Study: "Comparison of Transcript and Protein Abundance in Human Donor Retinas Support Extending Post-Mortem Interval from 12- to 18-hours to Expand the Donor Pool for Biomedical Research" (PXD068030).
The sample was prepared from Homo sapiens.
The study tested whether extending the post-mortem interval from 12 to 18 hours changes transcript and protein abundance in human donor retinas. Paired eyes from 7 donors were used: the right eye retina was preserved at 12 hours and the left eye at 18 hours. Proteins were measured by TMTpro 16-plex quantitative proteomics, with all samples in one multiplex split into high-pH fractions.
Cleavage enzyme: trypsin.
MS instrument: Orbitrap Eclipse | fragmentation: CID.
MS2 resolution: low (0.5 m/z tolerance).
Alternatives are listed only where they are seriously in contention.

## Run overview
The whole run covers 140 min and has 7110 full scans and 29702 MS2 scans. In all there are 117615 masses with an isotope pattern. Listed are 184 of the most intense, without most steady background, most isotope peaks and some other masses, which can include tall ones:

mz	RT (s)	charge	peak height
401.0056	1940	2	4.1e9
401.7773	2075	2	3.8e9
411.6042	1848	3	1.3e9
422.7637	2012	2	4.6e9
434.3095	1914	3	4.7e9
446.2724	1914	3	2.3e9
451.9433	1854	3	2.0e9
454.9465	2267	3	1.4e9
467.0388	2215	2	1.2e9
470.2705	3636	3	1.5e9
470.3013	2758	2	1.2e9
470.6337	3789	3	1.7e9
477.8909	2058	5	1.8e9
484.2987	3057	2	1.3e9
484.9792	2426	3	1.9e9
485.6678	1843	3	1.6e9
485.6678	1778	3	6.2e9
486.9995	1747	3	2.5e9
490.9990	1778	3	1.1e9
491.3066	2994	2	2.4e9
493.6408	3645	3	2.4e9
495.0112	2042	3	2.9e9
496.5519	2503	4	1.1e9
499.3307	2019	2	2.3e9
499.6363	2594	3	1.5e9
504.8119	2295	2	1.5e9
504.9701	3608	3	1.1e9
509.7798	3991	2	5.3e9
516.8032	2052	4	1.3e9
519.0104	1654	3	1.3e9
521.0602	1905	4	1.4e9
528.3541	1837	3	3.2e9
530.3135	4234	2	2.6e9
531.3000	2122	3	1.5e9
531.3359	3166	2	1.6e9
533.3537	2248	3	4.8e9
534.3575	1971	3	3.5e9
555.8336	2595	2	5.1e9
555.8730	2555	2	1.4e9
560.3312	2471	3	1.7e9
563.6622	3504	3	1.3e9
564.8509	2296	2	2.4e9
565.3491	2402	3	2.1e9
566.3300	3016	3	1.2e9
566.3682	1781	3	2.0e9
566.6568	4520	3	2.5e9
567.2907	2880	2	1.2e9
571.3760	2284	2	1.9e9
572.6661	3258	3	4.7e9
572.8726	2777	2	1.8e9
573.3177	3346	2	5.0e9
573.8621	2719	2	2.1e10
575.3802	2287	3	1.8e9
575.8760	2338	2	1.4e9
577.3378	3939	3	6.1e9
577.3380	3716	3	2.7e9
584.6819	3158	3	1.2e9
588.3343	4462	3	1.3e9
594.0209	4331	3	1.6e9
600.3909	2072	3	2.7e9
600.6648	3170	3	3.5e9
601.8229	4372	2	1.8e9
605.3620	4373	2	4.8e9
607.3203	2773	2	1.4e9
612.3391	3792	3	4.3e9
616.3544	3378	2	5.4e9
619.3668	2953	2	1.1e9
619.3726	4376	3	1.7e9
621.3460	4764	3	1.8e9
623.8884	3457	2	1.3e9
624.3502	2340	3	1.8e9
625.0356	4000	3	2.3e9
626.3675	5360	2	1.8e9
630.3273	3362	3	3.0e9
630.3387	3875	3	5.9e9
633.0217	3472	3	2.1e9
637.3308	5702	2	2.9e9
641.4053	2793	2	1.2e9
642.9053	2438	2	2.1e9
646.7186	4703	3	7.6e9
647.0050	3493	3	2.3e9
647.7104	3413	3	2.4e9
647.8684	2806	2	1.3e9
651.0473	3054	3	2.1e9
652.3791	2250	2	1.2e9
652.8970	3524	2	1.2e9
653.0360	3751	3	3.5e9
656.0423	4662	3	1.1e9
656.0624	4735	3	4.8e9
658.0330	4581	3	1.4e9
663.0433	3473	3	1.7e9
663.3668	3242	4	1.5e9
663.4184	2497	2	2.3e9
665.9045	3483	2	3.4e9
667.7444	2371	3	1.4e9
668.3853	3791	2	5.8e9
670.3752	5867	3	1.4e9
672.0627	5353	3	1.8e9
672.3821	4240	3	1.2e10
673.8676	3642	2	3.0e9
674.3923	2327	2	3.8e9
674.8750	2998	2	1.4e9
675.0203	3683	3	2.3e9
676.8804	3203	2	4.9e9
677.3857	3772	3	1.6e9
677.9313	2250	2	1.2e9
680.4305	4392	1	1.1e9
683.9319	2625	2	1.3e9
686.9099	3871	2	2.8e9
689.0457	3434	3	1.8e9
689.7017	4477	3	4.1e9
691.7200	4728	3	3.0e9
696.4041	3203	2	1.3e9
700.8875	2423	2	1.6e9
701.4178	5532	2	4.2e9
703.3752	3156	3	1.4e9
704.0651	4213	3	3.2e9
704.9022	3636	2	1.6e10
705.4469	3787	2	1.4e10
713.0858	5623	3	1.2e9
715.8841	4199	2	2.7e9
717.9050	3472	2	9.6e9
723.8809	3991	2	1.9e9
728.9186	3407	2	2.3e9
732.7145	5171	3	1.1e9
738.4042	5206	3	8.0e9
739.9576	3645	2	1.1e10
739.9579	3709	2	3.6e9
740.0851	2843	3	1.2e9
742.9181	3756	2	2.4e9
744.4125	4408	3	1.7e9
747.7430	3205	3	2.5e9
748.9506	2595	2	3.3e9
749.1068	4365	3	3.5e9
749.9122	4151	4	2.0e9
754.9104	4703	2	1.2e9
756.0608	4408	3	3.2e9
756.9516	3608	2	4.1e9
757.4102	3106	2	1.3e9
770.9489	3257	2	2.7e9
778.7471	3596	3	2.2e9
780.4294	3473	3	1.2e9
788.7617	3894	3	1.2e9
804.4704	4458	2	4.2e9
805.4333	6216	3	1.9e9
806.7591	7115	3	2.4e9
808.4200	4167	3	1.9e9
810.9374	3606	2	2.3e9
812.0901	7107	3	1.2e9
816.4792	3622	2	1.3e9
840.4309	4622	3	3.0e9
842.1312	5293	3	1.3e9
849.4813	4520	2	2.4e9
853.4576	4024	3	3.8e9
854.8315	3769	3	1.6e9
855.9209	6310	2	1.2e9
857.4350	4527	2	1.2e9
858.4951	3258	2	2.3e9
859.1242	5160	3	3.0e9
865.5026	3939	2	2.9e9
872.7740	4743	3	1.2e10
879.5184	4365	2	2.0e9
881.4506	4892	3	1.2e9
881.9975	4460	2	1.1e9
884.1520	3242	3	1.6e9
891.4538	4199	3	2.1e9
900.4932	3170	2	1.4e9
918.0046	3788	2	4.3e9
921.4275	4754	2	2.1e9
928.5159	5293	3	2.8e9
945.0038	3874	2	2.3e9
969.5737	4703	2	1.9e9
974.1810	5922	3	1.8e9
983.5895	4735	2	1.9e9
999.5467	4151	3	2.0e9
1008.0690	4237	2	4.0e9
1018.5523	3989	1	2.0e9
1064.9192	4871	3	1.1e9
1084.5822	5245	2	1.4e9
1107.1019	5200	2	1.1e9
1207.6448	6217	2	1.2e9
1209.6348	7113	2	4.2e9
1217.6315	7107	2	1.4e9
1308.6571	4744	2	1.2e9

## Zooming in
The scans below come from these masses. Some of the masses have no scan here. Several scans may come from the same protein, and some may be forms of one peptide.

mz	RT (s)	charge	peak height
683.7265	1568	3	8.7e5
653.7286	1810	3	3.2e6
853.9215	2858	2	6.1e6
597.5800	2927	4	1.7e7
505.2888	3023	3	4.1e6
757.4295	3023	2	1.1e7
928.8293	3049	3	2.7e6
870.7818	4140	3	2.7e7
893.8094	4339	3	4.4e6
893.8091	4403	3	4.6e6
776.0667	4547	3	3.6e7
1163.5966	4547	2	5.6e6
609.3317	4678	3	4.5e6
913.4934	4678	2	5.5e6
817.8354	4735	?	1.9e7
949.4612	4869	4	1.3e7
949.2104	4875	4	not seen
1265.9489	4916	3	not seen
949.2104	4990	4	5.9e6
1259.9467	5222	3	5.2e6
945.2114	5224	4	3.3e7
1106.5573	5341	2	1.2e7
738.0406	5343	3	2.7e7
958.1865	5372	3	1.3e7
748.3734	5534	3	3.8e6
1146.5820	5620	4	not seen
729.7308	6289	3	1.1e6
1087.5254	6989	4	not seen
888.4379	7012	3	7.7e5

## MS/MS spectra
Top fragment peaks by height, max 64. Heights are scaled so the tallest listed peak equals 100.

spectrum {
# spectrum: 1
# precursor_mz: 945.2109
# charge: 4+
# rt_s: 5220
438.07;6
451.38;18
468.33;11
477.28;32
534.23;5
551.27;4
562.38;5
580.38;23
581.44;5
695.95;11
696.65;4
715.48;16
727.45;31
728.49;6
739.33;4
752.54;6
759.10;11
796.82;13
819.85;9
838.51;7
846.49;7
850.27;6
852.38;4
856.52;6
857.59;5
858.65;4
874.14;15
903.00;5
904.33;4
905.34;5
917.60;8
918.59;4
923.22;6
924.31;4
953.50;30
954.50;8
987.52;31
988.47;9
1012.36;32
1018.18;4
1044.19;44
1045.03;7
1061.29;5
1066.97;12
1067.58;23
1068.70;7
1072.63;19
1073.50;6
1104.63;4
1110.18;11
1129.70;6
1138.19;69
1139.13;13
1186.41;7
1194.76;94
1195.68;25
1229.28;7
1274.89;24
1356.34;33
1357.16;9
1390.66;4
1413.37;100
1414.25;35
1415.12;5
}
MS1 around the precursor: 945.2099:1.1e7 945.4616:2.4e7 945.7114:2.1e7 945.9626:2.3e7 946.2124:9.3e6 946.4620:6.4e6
Assignments: 451.38 y1, 477.28 y5++, 562.38 y2-H2O, 580.38 y2, 581.44 y2 isotope, 695.95 y8++, 727.45 y3, 728.49 y3 isotope, 752.54 y9++, 838.51 y4-H2O, 903.00 y12++, 953.50 y5, 954.50 y5 isotope, 987.52 b14++, 1044.19 b15++, 1067.58 y6, 1068.70 y6 isotope, 1072.63 b16++, 1138.19 b17++, 1194.76 b18++, 1274.89 b19++, 1356.34 b20++, 1390.66 y8, 1413.37 b21++
Assignment: (tmtpro)-VDILENQTMDNHMQLGMIC(cam)YNPEFEK(tmtpro) (confident)

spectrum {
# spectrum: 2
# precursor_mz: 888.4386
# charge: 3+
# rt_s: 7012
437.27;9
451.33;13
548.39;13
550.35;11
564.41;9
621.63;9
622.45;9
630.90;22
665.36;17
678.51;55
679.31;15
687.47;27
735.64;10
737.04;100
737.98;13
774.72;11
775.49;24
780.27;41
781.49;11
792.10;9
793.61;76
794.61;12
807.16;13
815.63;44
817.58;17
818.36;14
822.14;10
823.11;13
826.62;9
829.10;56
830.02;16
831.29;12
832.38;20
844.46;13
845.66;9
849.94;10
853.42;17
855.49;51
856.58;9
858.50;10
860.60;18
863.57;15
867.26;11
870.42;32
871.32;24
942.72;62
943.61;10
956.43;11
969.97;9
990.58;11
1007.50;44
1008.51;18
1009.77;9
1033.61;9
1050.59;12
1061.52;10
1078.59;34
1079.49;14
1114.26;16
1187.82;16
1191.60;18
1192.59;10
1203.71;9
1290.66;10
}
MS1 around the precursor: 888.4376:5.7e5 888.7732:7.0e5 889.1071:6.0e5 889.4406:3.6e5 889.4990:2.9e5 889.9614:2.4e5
Assignments: 437.27 y3, 550.35 y4, 564.41 b2, 665.36 y5, 737.04 b10++, 780.27 y6, 793.61 b11++, 829.10 b12++, 858.50 b4, 942.72 b14++, 1007.50 y8, 1008.51 y8 isotope, 1050.59 y18++, 1061.52 y9-NH3, 1078.59 y9, 1079.49 y9 isotope, 1114.26 b17++, 1187.82 b18++, 1191.60 y10, 1192.59 y10 isotope, 1290.66 y11
Assignment: (tmtpro)-C(cam)VFM(ox)DADTLVLANIDDLFDR (fairly confident)

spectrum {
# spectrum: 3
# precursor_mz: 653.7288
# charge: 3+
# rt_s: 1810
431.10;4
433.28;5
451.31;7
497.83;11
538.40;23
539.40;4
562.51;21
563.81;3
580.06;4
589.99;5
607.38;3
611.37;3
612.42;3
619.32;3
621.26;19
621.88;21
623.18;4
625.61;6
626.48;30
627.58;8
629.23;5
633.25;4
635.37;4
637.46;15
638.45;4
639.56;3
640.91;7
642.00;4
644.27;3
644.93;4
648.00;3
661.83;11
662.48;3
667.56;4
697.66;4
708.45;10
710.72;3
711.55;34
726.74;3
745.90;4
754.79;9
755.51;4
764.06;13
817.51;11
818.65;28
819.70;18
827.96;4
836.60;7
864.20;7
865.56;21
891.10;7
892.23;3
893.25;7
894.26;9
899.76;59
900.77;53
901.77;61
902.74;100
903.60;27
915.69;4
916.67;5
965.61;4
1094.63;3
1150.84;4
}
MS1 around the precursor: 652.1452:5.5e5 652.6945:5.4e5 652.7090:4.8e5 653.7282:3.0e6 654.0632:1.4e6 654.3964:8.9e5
Assignments: 451.31 y1, 497.83 b3++, 538.40 y2, 539.40 y2 isotope, 562.51 b4++, 626.48 b5++, 637.46 y3, 638.45 y3 isotope, 661.83 b6++, 708.45 y4, 711.55 b7++, 754.79 b8++ or y8-H2O++, 764.06 y8++, 836.60 y5, 865.56 b2, 965.61 y6, 1094.63 y7
Assignment: (tmtpro)-QK(tmtpro)EEQAVSK(tmtpro) (confident)

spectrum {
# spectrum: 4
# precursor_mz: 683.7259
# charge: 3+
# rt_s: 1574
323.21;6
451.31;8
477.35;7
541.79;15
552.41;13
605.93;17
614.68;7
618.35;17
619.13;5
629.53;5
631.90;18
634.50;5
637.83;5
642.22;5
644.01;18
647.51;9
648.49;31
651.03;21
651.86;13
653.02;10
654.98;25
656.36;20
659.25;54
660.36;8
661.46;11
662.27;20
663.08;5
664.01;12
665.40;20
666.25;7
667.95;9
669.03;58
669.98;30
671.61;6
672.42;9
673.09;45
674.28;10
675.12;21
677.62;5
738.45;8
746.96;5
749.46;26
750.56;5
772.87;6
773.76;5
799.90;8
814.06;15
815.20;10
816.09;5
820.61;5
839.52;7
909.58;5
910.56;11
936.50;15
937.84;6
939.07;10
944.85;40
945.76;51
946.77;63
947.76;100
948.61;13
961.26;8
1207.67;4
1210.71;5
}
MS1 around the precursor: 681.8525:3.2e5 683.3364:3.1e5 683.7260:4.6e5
Assignments: 451.31 y1, 477.35 b3++, 541.79 b4++, 552.41 y2, 605.93 b5++, 647.51 b6-H2O++, 656.36 b6++, 738.45 y4, 749.46 b8++, 799.90 b9++, 839.52 y5, 936.50 b3-NH3, 1207.67 y8-H2O, 1210.71 b5
Assignment: (tmtpro)-K(tmtpro)SEEQTGETK(tmtpro) (confident)

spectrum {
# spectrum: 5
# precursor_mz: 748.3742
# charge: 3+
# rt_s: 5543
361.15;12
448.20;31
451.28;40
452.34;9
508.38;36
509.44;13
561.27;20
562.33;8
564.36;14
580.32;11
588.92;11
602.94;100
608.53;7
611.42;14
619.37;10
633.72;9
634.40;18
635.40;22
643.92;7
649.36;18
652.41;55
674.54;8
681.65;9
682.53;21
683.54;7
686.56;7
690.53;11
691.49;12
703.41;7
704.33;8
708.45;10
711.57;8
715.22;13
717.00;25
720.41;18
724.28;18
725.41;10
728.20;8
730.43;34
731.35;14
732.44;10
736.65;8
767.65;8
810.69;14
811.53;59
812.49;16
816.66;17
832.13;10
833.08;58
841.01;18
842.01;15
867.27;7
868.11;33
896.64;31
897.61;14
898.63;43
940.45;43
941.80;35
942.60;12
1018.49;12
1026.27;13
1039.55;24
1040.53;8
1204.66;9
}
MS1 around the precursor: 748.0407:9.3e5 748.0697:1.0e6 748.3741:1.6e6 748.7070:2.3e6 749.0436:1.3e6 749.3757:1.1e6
Assignments: 361.15 y2, 448.20 y3, 561.27 y4, 562.33 y4 isotope, 602.94 b7++, 652.41 b8++, 674.54 b3, 717.00 b9++, 724.28 y5, 725.41 y5 isotope, 728.20 y11++, 811.53 y6, 812.49 y6 isotope, 833.08 b11-H2O++, 898.63 b12++, 940.45 y7, 941.80 b13++, 1018.49 b6, 1039.55 y8, 1040.53 y8 isotope, 1204.66 b7
Assignment: (tmtpro)-LQQDDNWVESYLSWR (confident)

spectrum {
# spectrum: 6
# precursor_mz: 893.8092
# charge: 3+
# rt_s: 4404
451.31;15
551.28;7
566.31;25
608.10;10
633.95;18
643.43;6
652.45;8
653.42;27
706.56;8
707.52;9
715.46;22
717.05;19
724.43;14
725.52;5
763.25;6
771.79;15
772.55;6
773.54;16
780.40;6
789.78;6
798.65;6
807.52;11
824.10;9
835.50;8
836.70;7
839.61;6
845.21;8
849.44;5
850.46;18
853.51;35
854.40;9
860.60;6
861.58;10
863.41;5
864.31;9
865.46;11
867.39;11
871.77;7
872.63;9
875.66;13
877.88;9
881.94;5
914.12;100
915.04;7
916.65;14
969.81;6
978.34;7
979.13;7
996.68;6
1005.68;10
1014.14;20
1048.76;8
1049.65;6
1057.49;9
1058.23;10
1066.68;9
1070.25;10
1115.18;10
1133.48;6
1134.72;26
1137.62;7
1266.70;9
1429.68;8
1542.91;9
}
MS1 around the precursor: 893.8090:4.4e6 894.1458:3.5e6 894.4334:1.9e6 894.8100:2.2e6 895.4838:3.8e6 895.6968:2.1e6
Assignments: 451.31 y1, 551.28 b2, 566.31 y2, 633.95 b9++, 653.42 y3, 707.52 y10++, 715.46 b10++, 724.43 y4, 725.52 y4 isotope, 771.79 b11++, 798.65 b12-H2O++, 807.52 b12++, 835.50 y5-H2O, 850.46 b5-NH3, 853.51 y5, 854.40 y5 isotope, 864.31 b13++, 867.39 b5, 914.12 b14++, 1014.14 b16++, 1048.76 b17-H2O++, 1057.49 b17++, 1066.68 y7, 1115.18 b18++, 1137.62 y8, 1266.70 b9, 1429.68 b10, 1542.91 b11
Assignment: (tmtpro)-FVSQTN(deam)GNLYIANVEASDK(tmtpro) (leaning) / (tmtpro)-FVSQTNGN(deam)LYIANVEASDK(tmtpro) (doubtful)
Positional isomers that this scan does not fully resolve.

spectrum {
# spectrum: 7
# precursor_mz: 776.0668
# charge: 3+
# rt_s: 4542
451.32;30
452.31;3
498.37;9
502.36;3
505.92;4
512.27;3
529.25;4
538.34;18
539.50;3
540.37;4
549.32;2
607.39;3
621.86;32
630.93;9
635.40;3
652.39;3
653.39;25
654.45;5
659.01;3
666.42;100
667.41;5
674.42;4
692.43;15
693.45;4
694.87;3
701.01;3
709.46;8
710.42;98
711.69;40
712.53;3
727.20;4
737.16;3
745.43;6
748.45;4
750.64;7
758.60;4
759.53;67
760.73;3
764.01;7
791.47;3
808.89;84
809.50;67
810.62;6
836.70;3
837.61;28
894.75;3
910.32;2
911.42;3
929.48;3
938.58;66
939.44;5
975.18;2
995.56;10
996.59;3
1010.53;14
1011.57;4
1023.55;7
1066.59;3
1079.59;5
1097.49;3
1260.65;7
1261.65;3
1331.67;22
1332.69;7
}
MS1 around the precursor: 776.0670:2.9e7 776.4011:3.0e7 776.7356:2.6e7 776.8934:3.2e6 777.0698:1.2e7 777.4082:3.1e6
Assignments: 451.32 y1, 452.31 y1 isotope, 498.37 y6++, 538.34 y2, 539.50 y2 isotope, 549.32 b7++, 621.86 b8-H2O++, 630.93 b8++, 635.40 y3-H2O, 653.39 y3, 654.45 y3 isotope, 659.01 y9++, 666.42 b9++, 692.43 y4-H2O, 710.42 y4, 748.45 b4, 759.53 b10++, 791.47 y5-H2O, 808.89 b11++, 809.50 y5, 810.62 y5 isotope, 837.61 b12++, 911.42 b5, 938.58 b14++, 995.56 y6, 996.59 y6 isotope, 1010.53 b6, 1011.57 b6 isotope, 1066.59 y7, 1079.59 b7-H2O, 1097.49 b7, 1260.65 b8, 1261.65 b8 isotope, 1331.67 b9, 1332.69 b9 isotope
Assignment: (tmtpro)-DVNDYVSYAWVGDSK(tmtpro) (confident)

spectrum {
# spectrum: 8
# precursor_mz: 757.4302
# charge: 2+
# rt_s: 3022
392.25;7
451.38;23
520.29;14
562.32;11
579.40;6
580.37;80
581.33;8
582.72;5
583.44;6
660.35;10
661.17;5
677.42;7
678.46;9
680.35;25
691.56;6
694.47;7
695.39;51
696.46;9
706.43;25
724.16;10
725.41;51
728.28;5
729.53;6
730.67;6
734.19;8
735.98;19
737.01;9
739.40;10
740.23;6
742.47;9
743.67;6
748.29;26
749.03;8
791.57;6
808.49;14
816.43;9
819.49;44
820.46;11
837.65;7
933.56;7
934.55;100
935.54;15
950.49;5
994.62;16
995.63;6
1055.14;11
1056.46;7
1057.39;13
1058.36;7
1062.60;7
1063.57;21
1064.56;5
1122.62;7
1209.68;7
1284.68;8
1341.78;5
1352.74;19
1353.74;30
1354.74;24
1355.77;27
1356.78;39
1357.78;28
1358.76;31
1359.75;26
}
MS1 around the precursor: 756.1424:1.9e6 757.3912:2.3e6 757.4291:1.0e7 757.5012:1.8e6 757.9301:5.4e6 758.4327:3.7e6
Assignments: 392.25 b1, 451.38 y1, 520.29 b2, 580.37 y2, 581.33 y2 isotope, 677.42 y3-H2O, 678.46 a3, 695.39 y3, 696.46 y3 isotope, 706.43 b3, 748.29 p-H2O++, 808.49 y4, 819.49 b4, 820.46 b4 isotope, 934.55 b5, 935.54 b5 isotope, 994.62 y5, 995.63 y5 isotope, 1063.57 b6, 1064.56 b6 isotope, 1122.62 y6
Assignment: (tmtpro)-SQWLN(deam)EK(tmtpro) (confident)

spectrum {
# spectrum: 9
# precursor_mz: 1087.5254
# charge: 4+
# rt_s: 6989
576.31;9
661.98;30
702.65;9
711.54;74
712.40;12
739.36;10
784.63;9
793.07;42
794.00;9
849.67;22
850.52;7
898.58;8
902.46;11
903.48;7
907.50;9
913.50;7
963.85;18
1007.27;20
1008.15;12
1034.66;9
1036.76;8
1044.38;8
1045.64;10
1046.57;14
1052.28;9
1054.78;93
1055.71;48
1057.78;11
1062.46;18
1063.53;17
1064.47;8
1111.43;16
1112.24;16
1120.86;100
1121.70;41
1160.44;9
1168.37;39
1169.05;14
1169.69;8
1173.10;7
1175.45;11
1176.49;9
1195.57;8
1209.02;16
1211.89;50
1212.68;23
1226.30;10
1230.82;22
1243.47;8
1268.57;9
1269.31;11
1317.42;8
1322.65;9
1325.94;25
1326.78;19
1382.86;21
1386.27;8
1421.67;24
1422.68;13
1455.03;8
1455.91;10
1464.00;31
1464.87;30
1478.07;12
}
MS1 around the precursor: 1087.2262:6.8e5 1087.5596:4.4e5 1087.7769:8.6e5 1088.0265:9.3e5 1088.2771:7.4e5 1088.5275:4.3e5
Assignments: 576.31 y5, 711.54 b10++, 739.36 y6, 793.07 b11++, 902.46 y7, 903.48 y7 isotope, 1044.38 y8-H2O, 1054.78 y17++, 1062.46 y8, 1111.43 y18++ or b17-H2O++, 1120.86 b17++, 1168.37 y19++, 1169.05 b18++, 1175.45 y9, 1176.49 y9 isotope, 1211.89 y20++, 1268.57 y21++, 1322.65 b9, 1325.94 y22++ or b21-H2O++, 1421.67 b10, 1422.68 b10 isotope, 1464.00 y24++
Assignment: (tmtpro)-VSC(cam)SDNLNQVYIDISNIPTTEDEFLLC(cam)YYSNSLR (fairly confident)

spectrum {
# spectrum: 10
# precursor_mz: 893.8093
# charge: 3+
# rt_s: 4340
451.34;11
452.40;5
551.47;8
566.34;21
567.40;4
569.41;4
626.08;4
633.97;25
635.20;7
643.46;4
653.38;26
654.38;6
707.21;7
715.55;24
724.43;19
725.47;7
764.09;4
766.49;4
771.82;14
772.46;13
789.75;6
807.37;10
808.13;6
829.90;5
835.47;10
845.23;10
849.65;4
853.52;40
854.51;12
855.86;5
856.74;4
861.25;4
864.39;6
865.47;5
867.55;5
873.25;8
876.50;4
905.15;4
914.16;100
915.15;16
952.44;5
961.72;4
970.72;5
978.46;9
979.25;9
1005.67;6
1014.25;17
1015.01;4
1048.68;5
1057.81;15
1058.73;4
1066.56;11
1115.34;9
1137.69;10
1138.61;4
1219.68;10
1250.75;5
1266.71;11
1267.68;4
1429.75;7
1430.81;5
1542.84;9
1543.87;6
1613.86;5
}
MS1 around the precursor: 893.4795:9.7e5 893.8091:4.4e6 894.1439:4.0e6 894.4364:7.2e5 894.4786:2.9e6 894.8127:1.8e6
Assignments: 451.34 y1, 551.47 b2, 566.34 y2, 567.40 y2 isotope, 569.41 y8++, 626.08 y9++, 633.97 b9++, 653.38 y3, 654.38 y3 isotope, 715.55 b10++, 724.43 y4, 725.47 y4 isotope, 764.09 y11++, 766.49 b4, 771.82 b11++, 807.37 b12++, 835.47 y5-H2O, 849.65 y13++, 853.52 y5, 854.51 y5 isotope, 864.39 b13++, 867.55 b5, 905.15 b14-H2O++, 914.16 b14++, 952.44 y6, 978.46 b15++, 1014.25 b16++, 1057.81 b17++, 1066.56 y7, 1115.34 b18++, 1137.69 y8, 1138.61 y8 isotope, 1250.75 y9, 1266.71 b9, 1267.68 b9 isotope, 1429.75 b10, 1430.81 b10 isotope, 1542.84 b11, 1543.87 b11 isotope, 1613.86 b12
Assignment: (tmtpro)-FVSQTN(deam)GNLYIANVEASDK(tmtpro) (leaning) / (tmtpro)-FVSQTNGN(deam)LYIANVEASDK(tmtpro) (doubtful)
Positional isomers that this scan does not fully resolve.

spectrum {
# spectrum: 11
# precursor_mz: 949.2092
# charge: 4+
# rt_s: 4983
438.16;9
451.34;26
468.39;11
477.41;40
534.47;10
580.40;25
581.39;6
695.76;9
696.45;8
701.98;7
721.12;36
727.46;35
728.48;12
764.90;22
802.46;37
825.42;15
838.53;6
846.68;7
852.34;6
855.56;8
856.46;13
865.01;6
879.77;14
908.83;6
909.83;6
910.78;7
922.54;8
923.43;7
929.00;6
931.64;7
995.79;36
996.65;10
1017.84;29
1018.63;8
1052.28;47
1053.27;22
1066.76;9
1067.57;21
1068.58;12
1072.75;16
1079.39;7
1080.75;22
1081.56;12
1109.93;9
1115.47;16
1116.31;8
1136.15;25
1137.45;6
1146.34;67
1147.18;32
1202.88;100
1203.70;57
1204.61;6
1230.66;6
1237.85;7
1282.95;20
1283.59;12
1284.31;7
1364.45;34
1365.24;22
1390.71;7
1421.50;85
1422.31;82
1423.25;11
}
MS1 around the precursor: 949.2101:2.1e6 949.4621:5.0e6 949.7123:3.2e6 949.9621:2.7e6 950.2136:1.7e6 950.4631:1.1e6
Against scan 1, this peptide measures about 15.99 Da heavier. Recurring here: that scan's y1, y2, y3, y5++, y6, y8 and y8++. Moved by the same mass, divided by the ion's charge: that scan's b14++ to 995.79, b15++ to 1052.28, b16++ to 1080.75, b17++ to 1146.34, b18++ to 1202.88.
Assignments: 451.34 y1, 477.41 y5++, 534.47 y6++, 580.40 y2, 581.39 y2 isotope, 695.76 y8++, 727.46 y3, 728.48 y3 isotope, 838.53 y4-H2O, 856.46 y4, 922.54 b13-H2O++, 931.64 b13++, 995.79 b14++, 1052.28 b15++, 1067.57 y6, 1068.58 y6 isotope, 1080.75 b16++, 1146.34 b17++, 1202.88 b18++, 1230.66 y7, 1282.95 b19++, 1364.45 b20++, 1390.71 y8, 1421.50 b21++
Assignment: (tmtpro)-VDILENQTMDNHM(ox)QLGMIC(cam)YNPEFEK(tmtpro) (tentative) / (tmtpro)-VDILENQTM(ox)DNHMQLGMIC(cam)YNPEFEK(tmtpro) (tentative) / (tmtpro)-VDILENQTMDNHMQLGM(ox)IC(cam)YNPEFEK(tmtpro) (doubtful)
Positional isomers that this scan does not fully resolve.

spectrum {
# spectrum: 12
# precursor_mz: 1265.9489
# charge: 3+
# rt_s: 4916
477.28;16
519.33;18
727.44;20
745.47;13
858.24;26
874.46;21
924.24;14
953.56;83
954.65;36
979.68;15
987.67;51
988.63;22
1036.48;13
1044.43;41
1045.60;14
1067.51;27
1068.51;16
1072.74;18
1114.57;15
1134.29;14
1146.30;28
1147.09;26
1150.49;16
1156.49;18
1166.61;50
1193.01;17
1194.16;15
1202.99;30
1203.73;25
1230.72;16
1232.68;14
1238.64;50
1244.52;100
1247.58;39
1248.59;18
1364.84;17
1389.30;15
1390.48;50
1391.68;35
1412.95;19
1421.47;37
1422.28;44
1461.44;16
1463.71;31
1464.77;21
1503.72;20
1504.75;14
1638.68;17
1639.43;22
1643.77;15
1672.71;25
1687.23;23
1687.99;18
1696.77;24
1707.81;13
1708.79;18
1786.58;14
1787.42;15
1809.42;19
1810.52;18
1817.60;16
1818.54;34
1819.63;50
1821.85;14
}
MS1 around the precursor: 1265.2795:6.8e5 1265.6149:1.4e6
Assignments: 477.28 y5++, 519.33 b2, 727.44 y3, 745.47 b4, 874.46 b5, 924.24 b13++, 953.56 y5, 954.65 y5 isotope, 987.67 b14++, 1044.43 b15++, 1067.51 y6, 1068.51 y6 isotope, 1166.61 y16++, 1202.99 b18++, 1230.72 y7, 1364.84 b20++, 1390.48 y8, 1421.47 b21++, 1461.44 y21++ or b22-H2O++, 1463.71 b10, 1464.77 b10 isotope, 1503.72 y9, 1504.75 y9 isotope, 1638.68 y24++, 1672.71 b25++, 1696.77 y25++, 1707.81 y11
Assignment: (tmtpro)-VDILENQTMDN(deam)HMQLGM(ox)IC(cam)YNPEFEK(tmtpro) with an M+1 precursor (leaning) / (tmtpro)-VDILENQTMDNHMQLGM(ox)IC(cam)YNPEFEK(tmtpro) with an M+2 precursor (doubtful)
A deamidated peptide is hard to tell from a heavier isotope of the unmodified one.

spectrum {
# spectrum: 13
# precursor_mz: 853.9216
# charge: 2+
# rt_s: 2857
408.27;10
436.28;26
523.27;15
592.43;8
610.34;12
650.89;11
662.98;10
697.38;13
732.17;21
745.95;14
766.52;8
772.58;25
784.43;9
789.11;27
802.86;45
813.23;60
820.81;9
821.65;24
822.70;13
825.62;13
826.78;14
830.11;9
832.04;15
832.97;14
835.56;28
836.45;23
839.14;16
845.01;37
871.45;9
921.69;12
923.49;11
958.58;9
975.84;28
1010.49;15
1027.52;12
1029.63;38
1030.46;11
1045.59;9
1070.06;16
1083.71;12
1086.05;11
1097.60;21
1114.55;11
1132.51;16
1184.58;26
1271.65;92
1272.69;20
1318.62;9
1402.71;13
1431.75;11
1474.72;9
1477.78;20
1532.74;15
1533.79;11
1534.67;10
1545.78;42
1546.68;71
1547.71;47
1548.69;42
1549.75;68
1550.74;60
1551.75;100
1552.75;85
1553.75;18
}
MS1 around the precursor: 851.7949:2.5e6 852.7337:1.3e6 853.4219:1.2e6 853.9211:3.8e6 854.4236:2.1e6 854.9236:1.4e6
Assignments: 408.27 a1, 436.28 b1, 523.27 b2, 610.34 b3, 697.38 b4, 784.43 b5, 836.45 y7, 845.01 p-H2O++, 871.45 b6, 923.49 y8, 958.58 b7, 1010.49 y9, 1027.52 b8-H2O, 1045.59 b8, 1097.60 y10, 1114.55 b9-H2O, 1132.51 b9, 1184.58 y11, 1271.65 y12, 1272.69 y12 isotope, 1318.62 b10, 1431.75 b11, 1532.74 b12, 1533.79 b12 isotope
Assignment: (tmtpro)-MSSSSSSSSWLTR (confident)

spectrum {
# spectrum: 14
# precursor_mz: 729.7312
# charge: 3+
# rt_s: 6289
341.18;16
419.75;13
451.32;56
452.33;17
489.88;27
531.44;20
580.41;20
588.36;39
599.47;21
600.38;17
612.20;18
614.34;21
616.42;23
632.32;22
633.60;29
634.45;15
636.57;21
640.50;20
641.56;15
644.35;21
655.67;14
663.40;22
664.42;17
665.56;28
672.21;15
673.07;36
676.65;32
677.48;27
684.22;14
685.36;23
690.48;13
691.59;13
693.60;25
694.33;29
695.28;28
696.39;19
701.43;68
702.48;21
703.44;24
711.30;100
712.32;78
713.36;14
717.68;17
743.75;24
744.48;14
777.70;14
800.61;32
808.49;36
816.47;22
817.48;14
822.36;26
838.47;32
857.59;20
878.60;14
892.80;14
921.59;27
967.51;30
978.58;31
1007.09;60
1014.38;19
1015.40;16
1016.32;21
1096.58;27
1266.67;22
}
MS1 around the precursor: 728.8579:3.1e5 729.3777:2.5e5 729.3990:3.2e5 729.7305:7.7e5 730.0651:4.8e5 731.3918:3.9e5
Assignments: 419.75 y7++, 588.36 y5, 690.48 y12++, 701.43 y6, 702.48 y6 isotope, 800.61 b12++, 808.49 b5, 838.47 y7, 857.59 b13++, 892.80 y16++ or b14++, 921.59 b6, 967.51 y8, 978.58 b7, 1007.09 b16++, 1096.58 y9, 1266.67 y11
Assignment: (tmtpro)-VCSTLLGLEEHLNALDR (confident)

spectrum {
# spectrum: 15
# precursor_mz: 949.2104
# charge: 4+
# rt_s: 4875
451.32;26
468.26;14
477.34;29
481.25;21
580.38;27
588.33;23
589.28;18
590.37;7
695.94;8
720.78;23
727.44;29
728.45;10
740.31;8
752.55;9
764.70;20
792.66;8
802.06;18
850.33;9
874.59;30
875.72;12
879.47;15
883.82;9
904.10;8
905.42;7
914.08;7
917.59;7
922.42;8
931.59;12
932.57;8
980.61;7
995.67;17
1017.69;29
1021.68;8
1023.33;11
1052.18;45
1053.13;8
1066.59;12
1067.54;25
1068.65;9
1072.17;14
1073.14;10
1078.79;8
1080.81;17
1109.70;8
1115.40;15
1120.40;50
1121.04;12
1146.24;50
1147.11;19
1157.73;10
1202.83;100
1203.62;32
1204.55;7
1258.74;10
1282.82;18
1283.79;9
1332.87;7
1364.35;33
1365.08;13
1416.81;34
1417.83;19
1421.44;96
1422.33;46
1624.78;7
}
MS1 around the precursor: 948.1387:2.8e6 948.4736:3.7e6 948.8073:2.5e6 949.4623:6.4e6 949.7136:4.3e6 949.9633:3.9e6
Against scan 1, this peptide measures about 16.00 Da heavier. The peaks in common include that scan's y1, y2, y3, y5++, y6, y8++ and y9++. Shifted by that mass, divided by the ion's charge: that scan's b14++ to 995.67, b15++ to 1052.18, b16++ to 1080.81, b17++ to 1146.24, b18++ to 1202.83.
Assignments: 451.32 y1, 477.34 y5++, 580.38 y2, 695.94 y8++, 727.44 y3, 728.45 y3 isotope, 752.55 y9++, 874.59 b5, 875.72 b5 isotope, 922.42 b13-H2O++, 931.59 b13++, 995.67 b14++, 1052.18 b15++, 1067.54 y6, 1068.65 y6 isotope, 1080.81 b16++, 1146.24 b17++, 1202.83 b18++, 1282.82 b19++, 1364.35 b20++, 1421.44 b21++
Assignment: (tmtpro)-VDILENQTM(ox)DNHMQLGMIC(cam)YNPEFEK(tmtpro) (leaning) / (tmtpro)-VDILENQTMDNHM(ox)QLGMIC(cam)YNPEFEK(tmtpro) (doubtful)
Positional isomers that this scan does not fully resolve.

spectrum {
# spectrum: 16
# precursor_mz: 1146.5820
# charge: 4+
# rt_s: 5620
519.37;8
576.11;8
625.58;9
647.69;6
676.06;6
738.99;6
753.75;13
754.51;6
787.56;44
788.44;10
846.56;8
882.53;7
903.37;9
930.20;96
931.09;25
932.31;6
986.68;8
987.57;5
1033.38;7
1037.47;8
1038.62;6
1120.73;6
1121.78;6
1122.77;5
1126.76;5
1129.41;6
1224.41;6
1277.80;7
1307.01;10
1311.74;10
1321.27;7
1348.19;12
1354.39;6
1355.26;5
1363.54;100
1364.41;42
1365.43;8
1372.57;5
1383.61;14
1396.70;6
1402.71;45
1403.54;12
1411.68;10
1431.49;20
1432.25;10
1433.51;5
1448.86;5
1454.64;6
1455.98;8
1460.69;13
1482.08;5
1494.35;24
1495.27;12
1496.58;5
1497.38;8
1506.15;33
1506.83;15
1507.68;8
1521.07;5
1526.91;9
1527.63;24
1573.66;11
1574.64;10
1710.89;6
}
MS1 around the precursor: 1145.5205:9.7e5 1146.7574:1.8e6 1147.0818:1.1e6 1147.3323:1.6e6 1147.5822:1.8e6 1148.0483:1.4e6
Assignments: 647.69 b9++, 738.99 y12++, 753.75 b11++, 787.56 y13++, 846.56 b13++, 930.20 y16++, 986.68 y17++, 1126.76 b19++, 1307.01 b23++, 1354.39 b24-H2O++, 1363.54 b24++, 1402.71 b25-H2O++ or y26++, 1411.68 b25++, 1506.15 b27++ or b11, 1573.66 y13, 1574.64 y13 isotope
Assignment: (tmtpro)-RPAVLPLLELVGESGNNTSTDGSLPSTPPPAEEEEDELYR (fairly confident)

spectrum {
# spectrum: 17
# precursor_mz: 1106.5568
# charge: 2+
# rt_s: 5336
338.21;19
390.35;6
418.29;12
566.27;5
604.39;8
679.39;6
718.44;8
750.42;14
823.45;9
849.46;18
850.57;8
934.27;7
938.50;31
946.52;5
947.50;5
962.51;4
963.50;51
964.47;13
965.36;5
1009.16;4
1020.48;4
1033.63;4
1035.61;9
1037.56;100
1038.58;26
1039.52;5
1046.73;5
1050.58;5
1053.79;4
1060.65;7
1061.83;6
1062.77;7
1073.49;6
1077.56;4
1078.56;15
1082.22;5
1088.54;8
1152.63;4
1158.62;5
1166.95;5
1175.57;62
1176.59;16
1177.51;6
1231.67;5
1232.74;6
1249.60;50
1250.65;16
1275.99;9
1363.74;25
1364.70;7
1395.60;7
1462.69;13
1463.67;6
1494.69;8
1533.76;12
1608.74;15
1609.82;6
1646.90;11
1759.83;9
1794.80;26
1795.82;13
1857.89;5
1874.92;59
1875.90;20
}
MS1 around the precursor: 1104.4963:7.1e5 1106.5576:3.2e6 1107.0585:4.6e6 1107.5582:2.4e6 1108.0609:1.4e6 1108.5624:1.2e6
Assignments: 338.21 y2, 390.35 a1, 418.29 b1, 566.27 y4, 604.39 b3, 679.39 y5, 718.44 b4, 750.42 y6, 849.46 b5 or y7, 946.52 b6-NH3, 962.51 y8-H2O, 963.50 b6, 964.47 b6 isotope, 1020.48 y9-NH3, 1037.56 y9, 1038.58 y9 isotope, 1060.65 b7, 1061.83 b7 isotope, 1152.63 y10, 1158.62 b8-NH3, 1175.57 b8, 1176.59 b8 isotope, 1231.67 y11-H2O, 1249.60 y11, 1250.65 y11 isotope, 1363.74 y12, 1364.70 y12 isotope, 1462.69 b11, 1463.67 b11 isotope, 1494.69 y13, 1533.76 b12, 1608.74 y14, 1609.82 y14 isotope, 1646.90 b13, 1759.83 b14, 1794.80 y16, 1795.82 y16 isotope, 1857.89 b15-NH3, 1874.92 b15, 1875.90 b15 isotope
Assignment: (tmtpro)-IGENMNPDGMVALLDYR (confident)

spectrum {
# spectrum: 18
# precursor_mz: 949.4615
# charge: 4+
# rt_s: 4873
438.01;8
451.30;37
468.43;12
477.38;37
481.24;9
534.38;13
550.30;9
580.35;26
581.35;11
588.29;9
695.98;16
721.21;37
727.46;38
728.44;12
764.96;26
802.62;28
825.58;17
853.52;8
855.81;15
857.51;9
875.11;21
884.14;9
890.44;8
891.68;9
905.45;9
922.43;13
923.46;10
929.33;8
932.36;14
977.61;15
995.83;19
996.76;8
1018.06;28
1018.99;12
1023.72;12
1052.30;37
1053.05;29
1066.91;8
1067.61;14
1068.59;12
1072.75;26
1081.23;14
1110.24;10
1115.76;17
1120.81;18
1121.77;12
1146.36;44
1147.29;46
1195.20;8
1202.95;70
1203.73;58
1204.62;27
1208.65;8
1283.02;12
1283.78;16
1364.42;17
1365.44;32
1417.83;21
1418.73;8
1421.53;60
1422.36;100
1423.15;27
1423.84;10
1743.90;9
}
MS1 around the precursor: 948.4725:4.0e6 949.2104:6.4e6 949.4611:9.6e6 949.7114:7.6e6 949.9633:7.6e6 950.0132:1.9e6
Assignments: 438.01 b5++, 451.30 y1, 477.38 y5++, 534.38 y6++, 580.35 y2, 581.35 y2 isotope, 695.98 y8++, 727.46 y3, 728.44 y3 isotope, 1067.61 y6, 1068.59 y6 isotope, 1072.75 b16++, 1146.36 b17++, 1202.95 b18++, 1283.02 b19++, 1364.42 b20++, 1421.53 b21++
Assignment: (tmtpro)-VDILENQTMDNHMQLGM(ox)IC(cam)YNPEFEK(tmtpro) with an M+1 precursor (doubtful) / (tmtpro)-VDILENQTMDNHM(ox)QLGMIC(cam)YNPEFEK(tmtpro) with an M+1 precursor (doubtful) / (tmtpro)-VDILENQTM(ox)DNHMQLGMIC(cam)YNPEFEK(tmtpro) with an M+1 precursor (doubtful)
Positional isomers that this scan does not fully resolve.

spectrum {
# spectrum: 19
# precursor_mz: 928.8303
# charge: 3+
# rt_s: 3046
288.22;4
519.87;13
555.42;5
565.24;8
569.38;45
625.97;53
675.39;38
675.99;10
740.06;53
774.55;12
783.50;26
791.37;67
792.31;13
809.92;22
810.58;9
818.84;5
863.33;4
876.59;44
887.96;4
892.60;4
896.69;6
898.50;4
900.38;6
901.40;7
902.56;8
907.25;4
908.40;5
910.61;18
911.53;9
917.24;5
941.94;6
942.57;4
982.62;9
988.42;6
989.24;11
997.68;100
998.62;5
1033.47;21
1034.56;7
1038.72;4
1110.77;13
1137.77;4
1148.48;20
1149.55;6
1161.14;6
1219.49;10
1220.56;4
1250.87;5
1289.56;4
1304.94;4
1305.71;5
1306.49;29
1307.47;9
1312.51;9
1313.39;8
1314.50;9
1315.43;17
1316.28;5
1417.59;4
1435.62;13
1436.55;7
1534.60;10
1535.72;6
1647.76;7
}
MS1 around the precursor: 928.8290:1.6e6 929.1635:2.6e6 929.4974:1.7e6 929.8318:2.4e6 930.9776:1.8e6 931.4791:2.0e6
Assignments: 519.87 b4++, 565.24 y4, 569.38 b5++, 625.97 b6++, 675.39 b7++, 740.06 b8++, 774.55 b9-H2O++, 783.50 b9++, 791.37 y6, 792.31 y6 isotope, 809.92 b10-H2O++, 810.58 a2, 876.59 b11++, 901.40 y7-H2O, 997.68 b13++, 1033.47 y8, 1034.56 y8 isotope, 1038.72 b4, 1110.77 b15++, 1137.77 b5, 1148.48 y9, 1149.55 y9 isotope, 1161.14 b16++, 1219.49 y10, 1220.56 y10 isotope, 1250.87 b6, 1289.56 y11-NH3, 1305.71 b18++, 1306.49 y11, 1307.47 y11 isotope, 1417.59 y12-H2O, 1435.62 y12, 1436.55 y12 isotope, 1534.60 y13, 1535.72 y13 isotope, 1647.76 y14
Assignment: (tmtpro)-K(tmtpro)TSLVIVESADNQPETC(cam)ER (confident)

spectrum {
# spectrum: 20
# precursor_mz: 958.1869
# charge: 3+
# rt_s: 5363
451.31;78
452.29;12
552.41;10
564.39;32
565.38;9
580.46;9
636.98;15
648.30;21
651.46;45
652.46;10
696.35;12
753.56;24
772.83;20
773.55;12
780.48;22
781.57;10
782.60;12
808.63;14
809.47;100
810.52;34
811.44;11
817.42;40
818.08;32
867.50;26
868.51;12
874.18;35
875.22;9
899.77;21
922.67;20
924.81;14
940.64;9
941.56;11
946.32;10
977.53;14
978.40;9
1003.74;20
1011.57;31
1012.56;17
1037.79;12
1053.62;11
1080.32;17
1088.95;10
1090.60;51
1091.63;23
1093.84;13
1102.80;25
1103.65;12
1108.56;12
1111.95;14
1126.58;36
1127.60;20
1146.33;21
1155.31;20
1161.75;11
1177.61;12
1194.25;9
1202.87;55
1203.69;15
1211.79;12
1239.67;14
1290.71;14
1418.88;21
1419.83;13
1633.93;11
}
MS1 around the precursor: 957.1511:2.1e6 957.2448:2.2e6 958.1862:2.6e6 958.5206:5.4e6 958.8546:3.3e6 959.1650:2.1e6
Assignments: 451.31 y1, 452.29 y1 isotope, 564.39 y2, 565.38 y2 isotope, 651.46 y3, 652.46 y3 isotope, 696.35 b3, 753.56 b11++, 780.48 y4, 781.57 y4 isotope, 808.63 b13-H2O++, 809.47 b4, 810.52 b4 isotope, 817.42 b13++, 867.50 y5, 868.51 y5 isotope, 874.18 b14++, 922.67 b15-H2O++, 977.53 b6, 978.40 b6 isotope, 1003.74 b17++, 1011.57 y7, 1012.56 y7 isotope, 1090.60 b7, 1091.63 b7 isotope, 1108.56 y8-H2O, 1126.58 y8, 1127.60 y8 isotope, 1155.31 b20++, 1177.61 b8, 1202.87 b21-H2O++, 1211.79 b21++, 1239.67 y9, 1290.71 b9, 1418.88 b10, 1419.83 b10 isotope, 1633.93 b13
Assignment: (tmtpro)-DEFLPALSLQSGALDGSSESLK(tmtpro) (confident)

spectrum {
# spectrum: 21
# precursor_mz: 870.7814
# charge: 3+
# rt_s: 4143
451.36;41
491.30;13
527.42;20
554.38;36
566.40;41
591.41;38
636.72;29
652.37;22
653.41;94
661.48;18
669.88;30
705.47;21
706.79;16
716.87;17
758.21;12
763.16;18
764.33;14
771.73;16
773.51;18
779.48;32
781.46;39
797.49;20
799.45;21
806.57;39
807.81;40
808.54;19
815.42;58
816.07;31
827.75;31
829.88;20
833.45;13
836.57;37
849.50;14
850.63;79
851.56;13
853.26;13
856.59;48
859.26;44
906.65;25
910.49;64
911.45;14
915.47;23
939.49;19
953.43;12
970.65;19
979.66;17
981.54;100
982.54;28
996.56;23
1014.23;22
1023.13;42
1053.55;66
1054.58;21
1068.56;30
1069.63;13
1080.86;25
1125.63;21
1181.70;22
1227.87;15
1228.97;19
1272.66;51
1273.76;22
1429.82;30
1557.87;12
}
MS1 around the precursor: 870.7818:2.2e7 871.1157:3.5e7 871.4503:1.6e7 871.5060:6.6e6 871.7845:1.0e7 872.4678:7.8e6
Assignments: 451.36 y1, 491.30 b6++, 527.42 y8++, 566.40 y2, 591.41 y9++, 636.72 b9++, 653.41 y3, 669.88 y10++, 779.48 b11++, 781.46 y4, 797.49 b4, 807.81 b12++, 815.42 y13++, 836.57 b13++, 906.65 b15-H2O++, 910.49 b5, 911.45 b5 isotope, 915.47 b15++, 939.49 y6, 970.65 b16-H2O++, 979.66 b16++, 981.54 b6, 982.54 b6 isotope, 996.56 y7, 1014.23 b17-H2O++, 1023.13 b17++, 1053.55 y8, 1054.58 y8 isotope, 1068.56 b7, 1069.63 b7 isotope, 1080.86 b18++, 1125.63 b8, 1181.70 y9, 1272.66 b9, 1273.76 b9 isotope, 1429.82 b10, 1557.87 b11
Assignment: (tmtpro)-TFDEIASGFR(cit)QGGASQSDK(tmtpro) (fairly confident)

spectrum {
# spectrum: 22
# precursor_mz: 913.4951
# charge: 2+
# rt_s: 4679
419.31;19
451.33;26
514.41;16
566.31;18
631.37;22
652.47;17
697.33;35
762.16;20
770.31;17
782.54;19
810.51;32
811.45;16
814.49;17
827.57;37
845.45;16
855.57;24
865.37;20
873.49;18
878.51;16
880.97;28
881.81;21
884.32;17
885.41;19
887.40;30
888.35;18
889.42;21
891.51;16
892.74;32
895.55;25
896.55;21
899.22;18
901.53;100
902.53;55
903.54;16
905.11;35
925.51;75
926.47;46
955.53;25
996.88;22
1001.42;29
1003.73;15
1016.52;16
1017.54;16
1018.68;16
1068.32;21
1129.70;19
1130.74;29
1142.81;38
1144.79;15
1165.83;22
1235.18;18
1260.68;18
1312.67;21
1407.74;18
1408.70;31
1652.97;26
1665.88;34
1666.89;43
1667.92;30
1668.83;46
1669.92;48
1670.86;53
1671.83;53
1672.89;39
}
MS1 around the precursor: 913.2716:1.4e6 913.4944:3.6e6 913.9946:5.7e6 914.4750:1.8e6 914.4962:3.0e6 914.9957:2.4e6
Assignments: 419.31 b1, 451.33 y8++, 514.41 y4, 566.31 b2, 697.33 b3, 782.54 a4, 810.51 b4, 811.45 b4 isotope, 814.49 y7, 901.53 y8, 902.53 y8 isotope, 925.51 b5, 926.47 b5 isotope, 1016.52 y9, 1129.70 y10, 1260.68 y11, 1312.67 b9, 1407.74 y12 or b10-H2O, 1408.70 b10-NH3
Assignment: (tmtpro)-NFMLDSNGELLIR (confident)

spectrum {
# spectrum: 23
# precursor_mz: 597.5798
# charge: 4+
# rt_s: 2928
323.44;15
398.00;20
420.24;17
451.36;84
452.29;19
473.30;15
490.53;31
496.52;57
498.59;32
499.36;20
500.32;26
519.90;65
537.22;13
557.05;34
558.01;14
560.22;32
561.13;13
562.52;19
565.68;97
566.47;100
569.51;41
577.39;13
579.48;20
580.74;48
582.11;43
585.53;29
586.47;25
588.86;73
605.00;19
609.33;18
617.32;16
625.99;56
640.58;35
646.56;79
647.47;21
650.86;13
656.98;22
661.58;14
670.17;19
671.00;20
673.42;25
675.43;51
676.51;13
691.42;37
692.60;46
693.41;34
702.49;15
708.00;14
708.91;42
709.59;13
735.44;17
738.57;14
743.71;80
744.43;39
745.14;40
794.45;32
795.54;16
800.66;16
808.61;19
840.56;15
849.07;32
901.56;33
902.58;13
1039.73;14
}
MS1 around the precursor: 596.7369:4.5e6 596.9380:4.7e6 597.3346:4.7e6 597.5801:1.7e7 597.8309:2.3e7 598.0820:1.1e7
Assignments: 420.24 b1, 451.36 y1, 452.29 y1 isotope, 473.30 b11+++, 496.52 y10+++, 519.90 b7++, 562.52 a3 or y2-NH3, 566.47 y12+++, 569.51 b8++, 579.48 y2, 605.00 b9++, 625.99 y8++, 640.58 b10++, 646.56 b15+++, 656.98 y15+++, 673.42 b4-H2O, 675.43 y9++ or y3-H2O, 691.42 b4, 708.91 b11++, 800.66 y11++, 808.61 y4, 849.07 y12++, 901.56 b6, 902.58 b6 isotope
Assignment: (tmtpro)-N(deam)GLTPLHVAAHYDNQK(tmtpro) (fairly confident)

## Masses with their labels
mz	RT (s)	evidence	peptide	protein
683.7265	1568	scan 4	(tmtpro)-K(tmtpro)SEEQTGETK(tmtpro)	ANK2
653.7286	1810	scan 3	(tmtpro)-QK(tmtpro)EEQAVSK(tmtpro)	ANK2
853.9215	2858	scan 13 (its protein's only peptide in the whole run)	(tmtpro)-MSSSSSSSSWLTR	EMD (rests on one peptide)
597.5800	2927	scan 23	(tmtpro)-N(deam)GLTPLHVAAHYDNQK(tmtpro)	ANK2
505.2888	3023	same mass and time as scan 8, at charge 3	(tmtpro)-SQWLN(deam)EK(tmtpro)	GSTM1 (or a close relative)
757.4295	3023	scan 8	(tmtpro)-SQWLN(deam)EK(tmtpro)	GSTM1 (or a close relative)
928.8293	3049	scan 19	(tmtpro)-K(tmtpro)TSLVIVESADNQPETC(cam)ER	ANK2
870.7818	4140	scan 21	(tmtpro)-TFDEIASGFR(cit)QGGASQSDK(tmtpro)	SLC2A1
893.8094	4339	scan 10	(tmtpro)-FVSQTN(deam)GNLYIANVEASDK(tmtpro) (site uncertain)	CNTN1
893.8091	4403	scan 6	(tmtpro)-FVSQTN(deam)GNLYIANVEASDK(tmtpro) (site uncertain)	CNTN1
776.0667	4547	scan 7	(tmtpro)-DVNDYVSYAWVGDSK(tmtpro)	INPP5K
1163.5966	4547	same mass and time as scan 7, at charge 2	(tmtpro)-DVNDYVSYAWVGDSK(tmtpro)	INPP5K
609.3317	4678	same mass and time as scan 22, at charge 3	(tmtpro)-NFMLDSNGELLIR	CNTN1
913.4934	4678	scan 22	(tmtpro)-NFMLDSNGELLIR	CNTN1
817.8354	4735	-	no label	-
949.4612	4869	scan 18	(tmtpro)-VDILENQTMDNHMQLGM(ox)IC(cam)YNPEFEK(tmtpro) with an M+1 precursor (site uncertain)	GSTM1
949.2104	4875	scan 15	(tmtpro)-VDILENQTM(ox)DNHMQLGMIC(cam)YNPEFEK(tmtpro) (site uncertain)	GSTM1
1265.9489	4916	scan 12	(tmtpro)-VDILENQTMDN(deam)HMQLGM(ox)IC(cam)YNPEFEK(tmtpro) with an M+1 precursor (uncertain)	GSTM1, if the peptide is right
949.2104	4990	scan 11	(tmtpro)-VDILENQTMDNHM(ox)QLGMIC(cam)YNPEFEK(tmtpro) (site uncertain)	GSTM1
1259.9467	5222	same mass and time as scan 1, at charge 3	(tmtpro)-VDILENQTMDNHMQLGMIC(cam)YNPEFEK(tmtpro)	GSTM1
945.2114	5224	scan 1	(tmtpro)-VDILENQTMDNHMQLGMIC(cam)YNPEFEK(tmtpro)	GSTM1
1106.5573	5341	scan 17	(tmtpro)-IGENMNPDGMVALLDYR	TPT1
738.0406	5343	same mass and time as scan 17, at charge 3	(tmtpro)-IGENMNPDGMVALLDYR	TPT1
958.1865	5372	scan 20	(tmtpro)-DEFLPALSLQSGALDGSSESLK(tmtpro)	ANK2
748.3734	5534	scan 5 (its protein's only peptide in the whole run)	(tmtpro)-LQQDDNWVESYLSWR	MOSPD2 (rests on one peptide)
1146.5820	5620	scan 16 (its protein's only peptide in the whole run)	(tmtpro)-RPAVLPLLELVGESGNNTSTDGSLPSTPPPAEEEEDELYR	MCL1 (rests on one peptide)
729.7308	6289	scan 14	(tmtpro)-VCSTLLGLEEHLNALDR	TKFC
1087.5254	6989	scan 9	(tmtpro)-VSC(cam)SDNLNQVYIDISNIPTTEDEFLLC(cam)YYSNSLR	INPP5K
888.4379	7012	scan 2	(tmtpro)-C(cam)VFM(ox)DADTLVLANIDDLFDR	GYG1

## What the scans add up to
- Scans 1, 8, 11, 15 and 18: 2 peptides of Glutathione S-transferase Mu 1 (GSTM1, P09488). These scans cover residues 44-50 and 97-122 of its 218 residues. 1 of the peptides could also come from a close relative. Scan 12 may belong here too.
- Scans 3, 4, 19, 20 and 23: 5 peptides of Ankyrin-2 (ANK2, Q01484). These scans cover residues 595-610, 2185-2206, 2253-2262, 3693-3701 and 3843-3861 of its 3957 residues.
- Scans 6, 10 and 22: 2 peptides of Contactin-1 (CNTN1, Q12860). These scans cover residues 188-206 and 559-571 of its 1018 residues.
- Scans 7 and 9: 2 peptides of Inositol polyphosphate 5-phosphatase K (INPP5K, Q9BT40). These scans cover residues 372-420 of its 448 residues.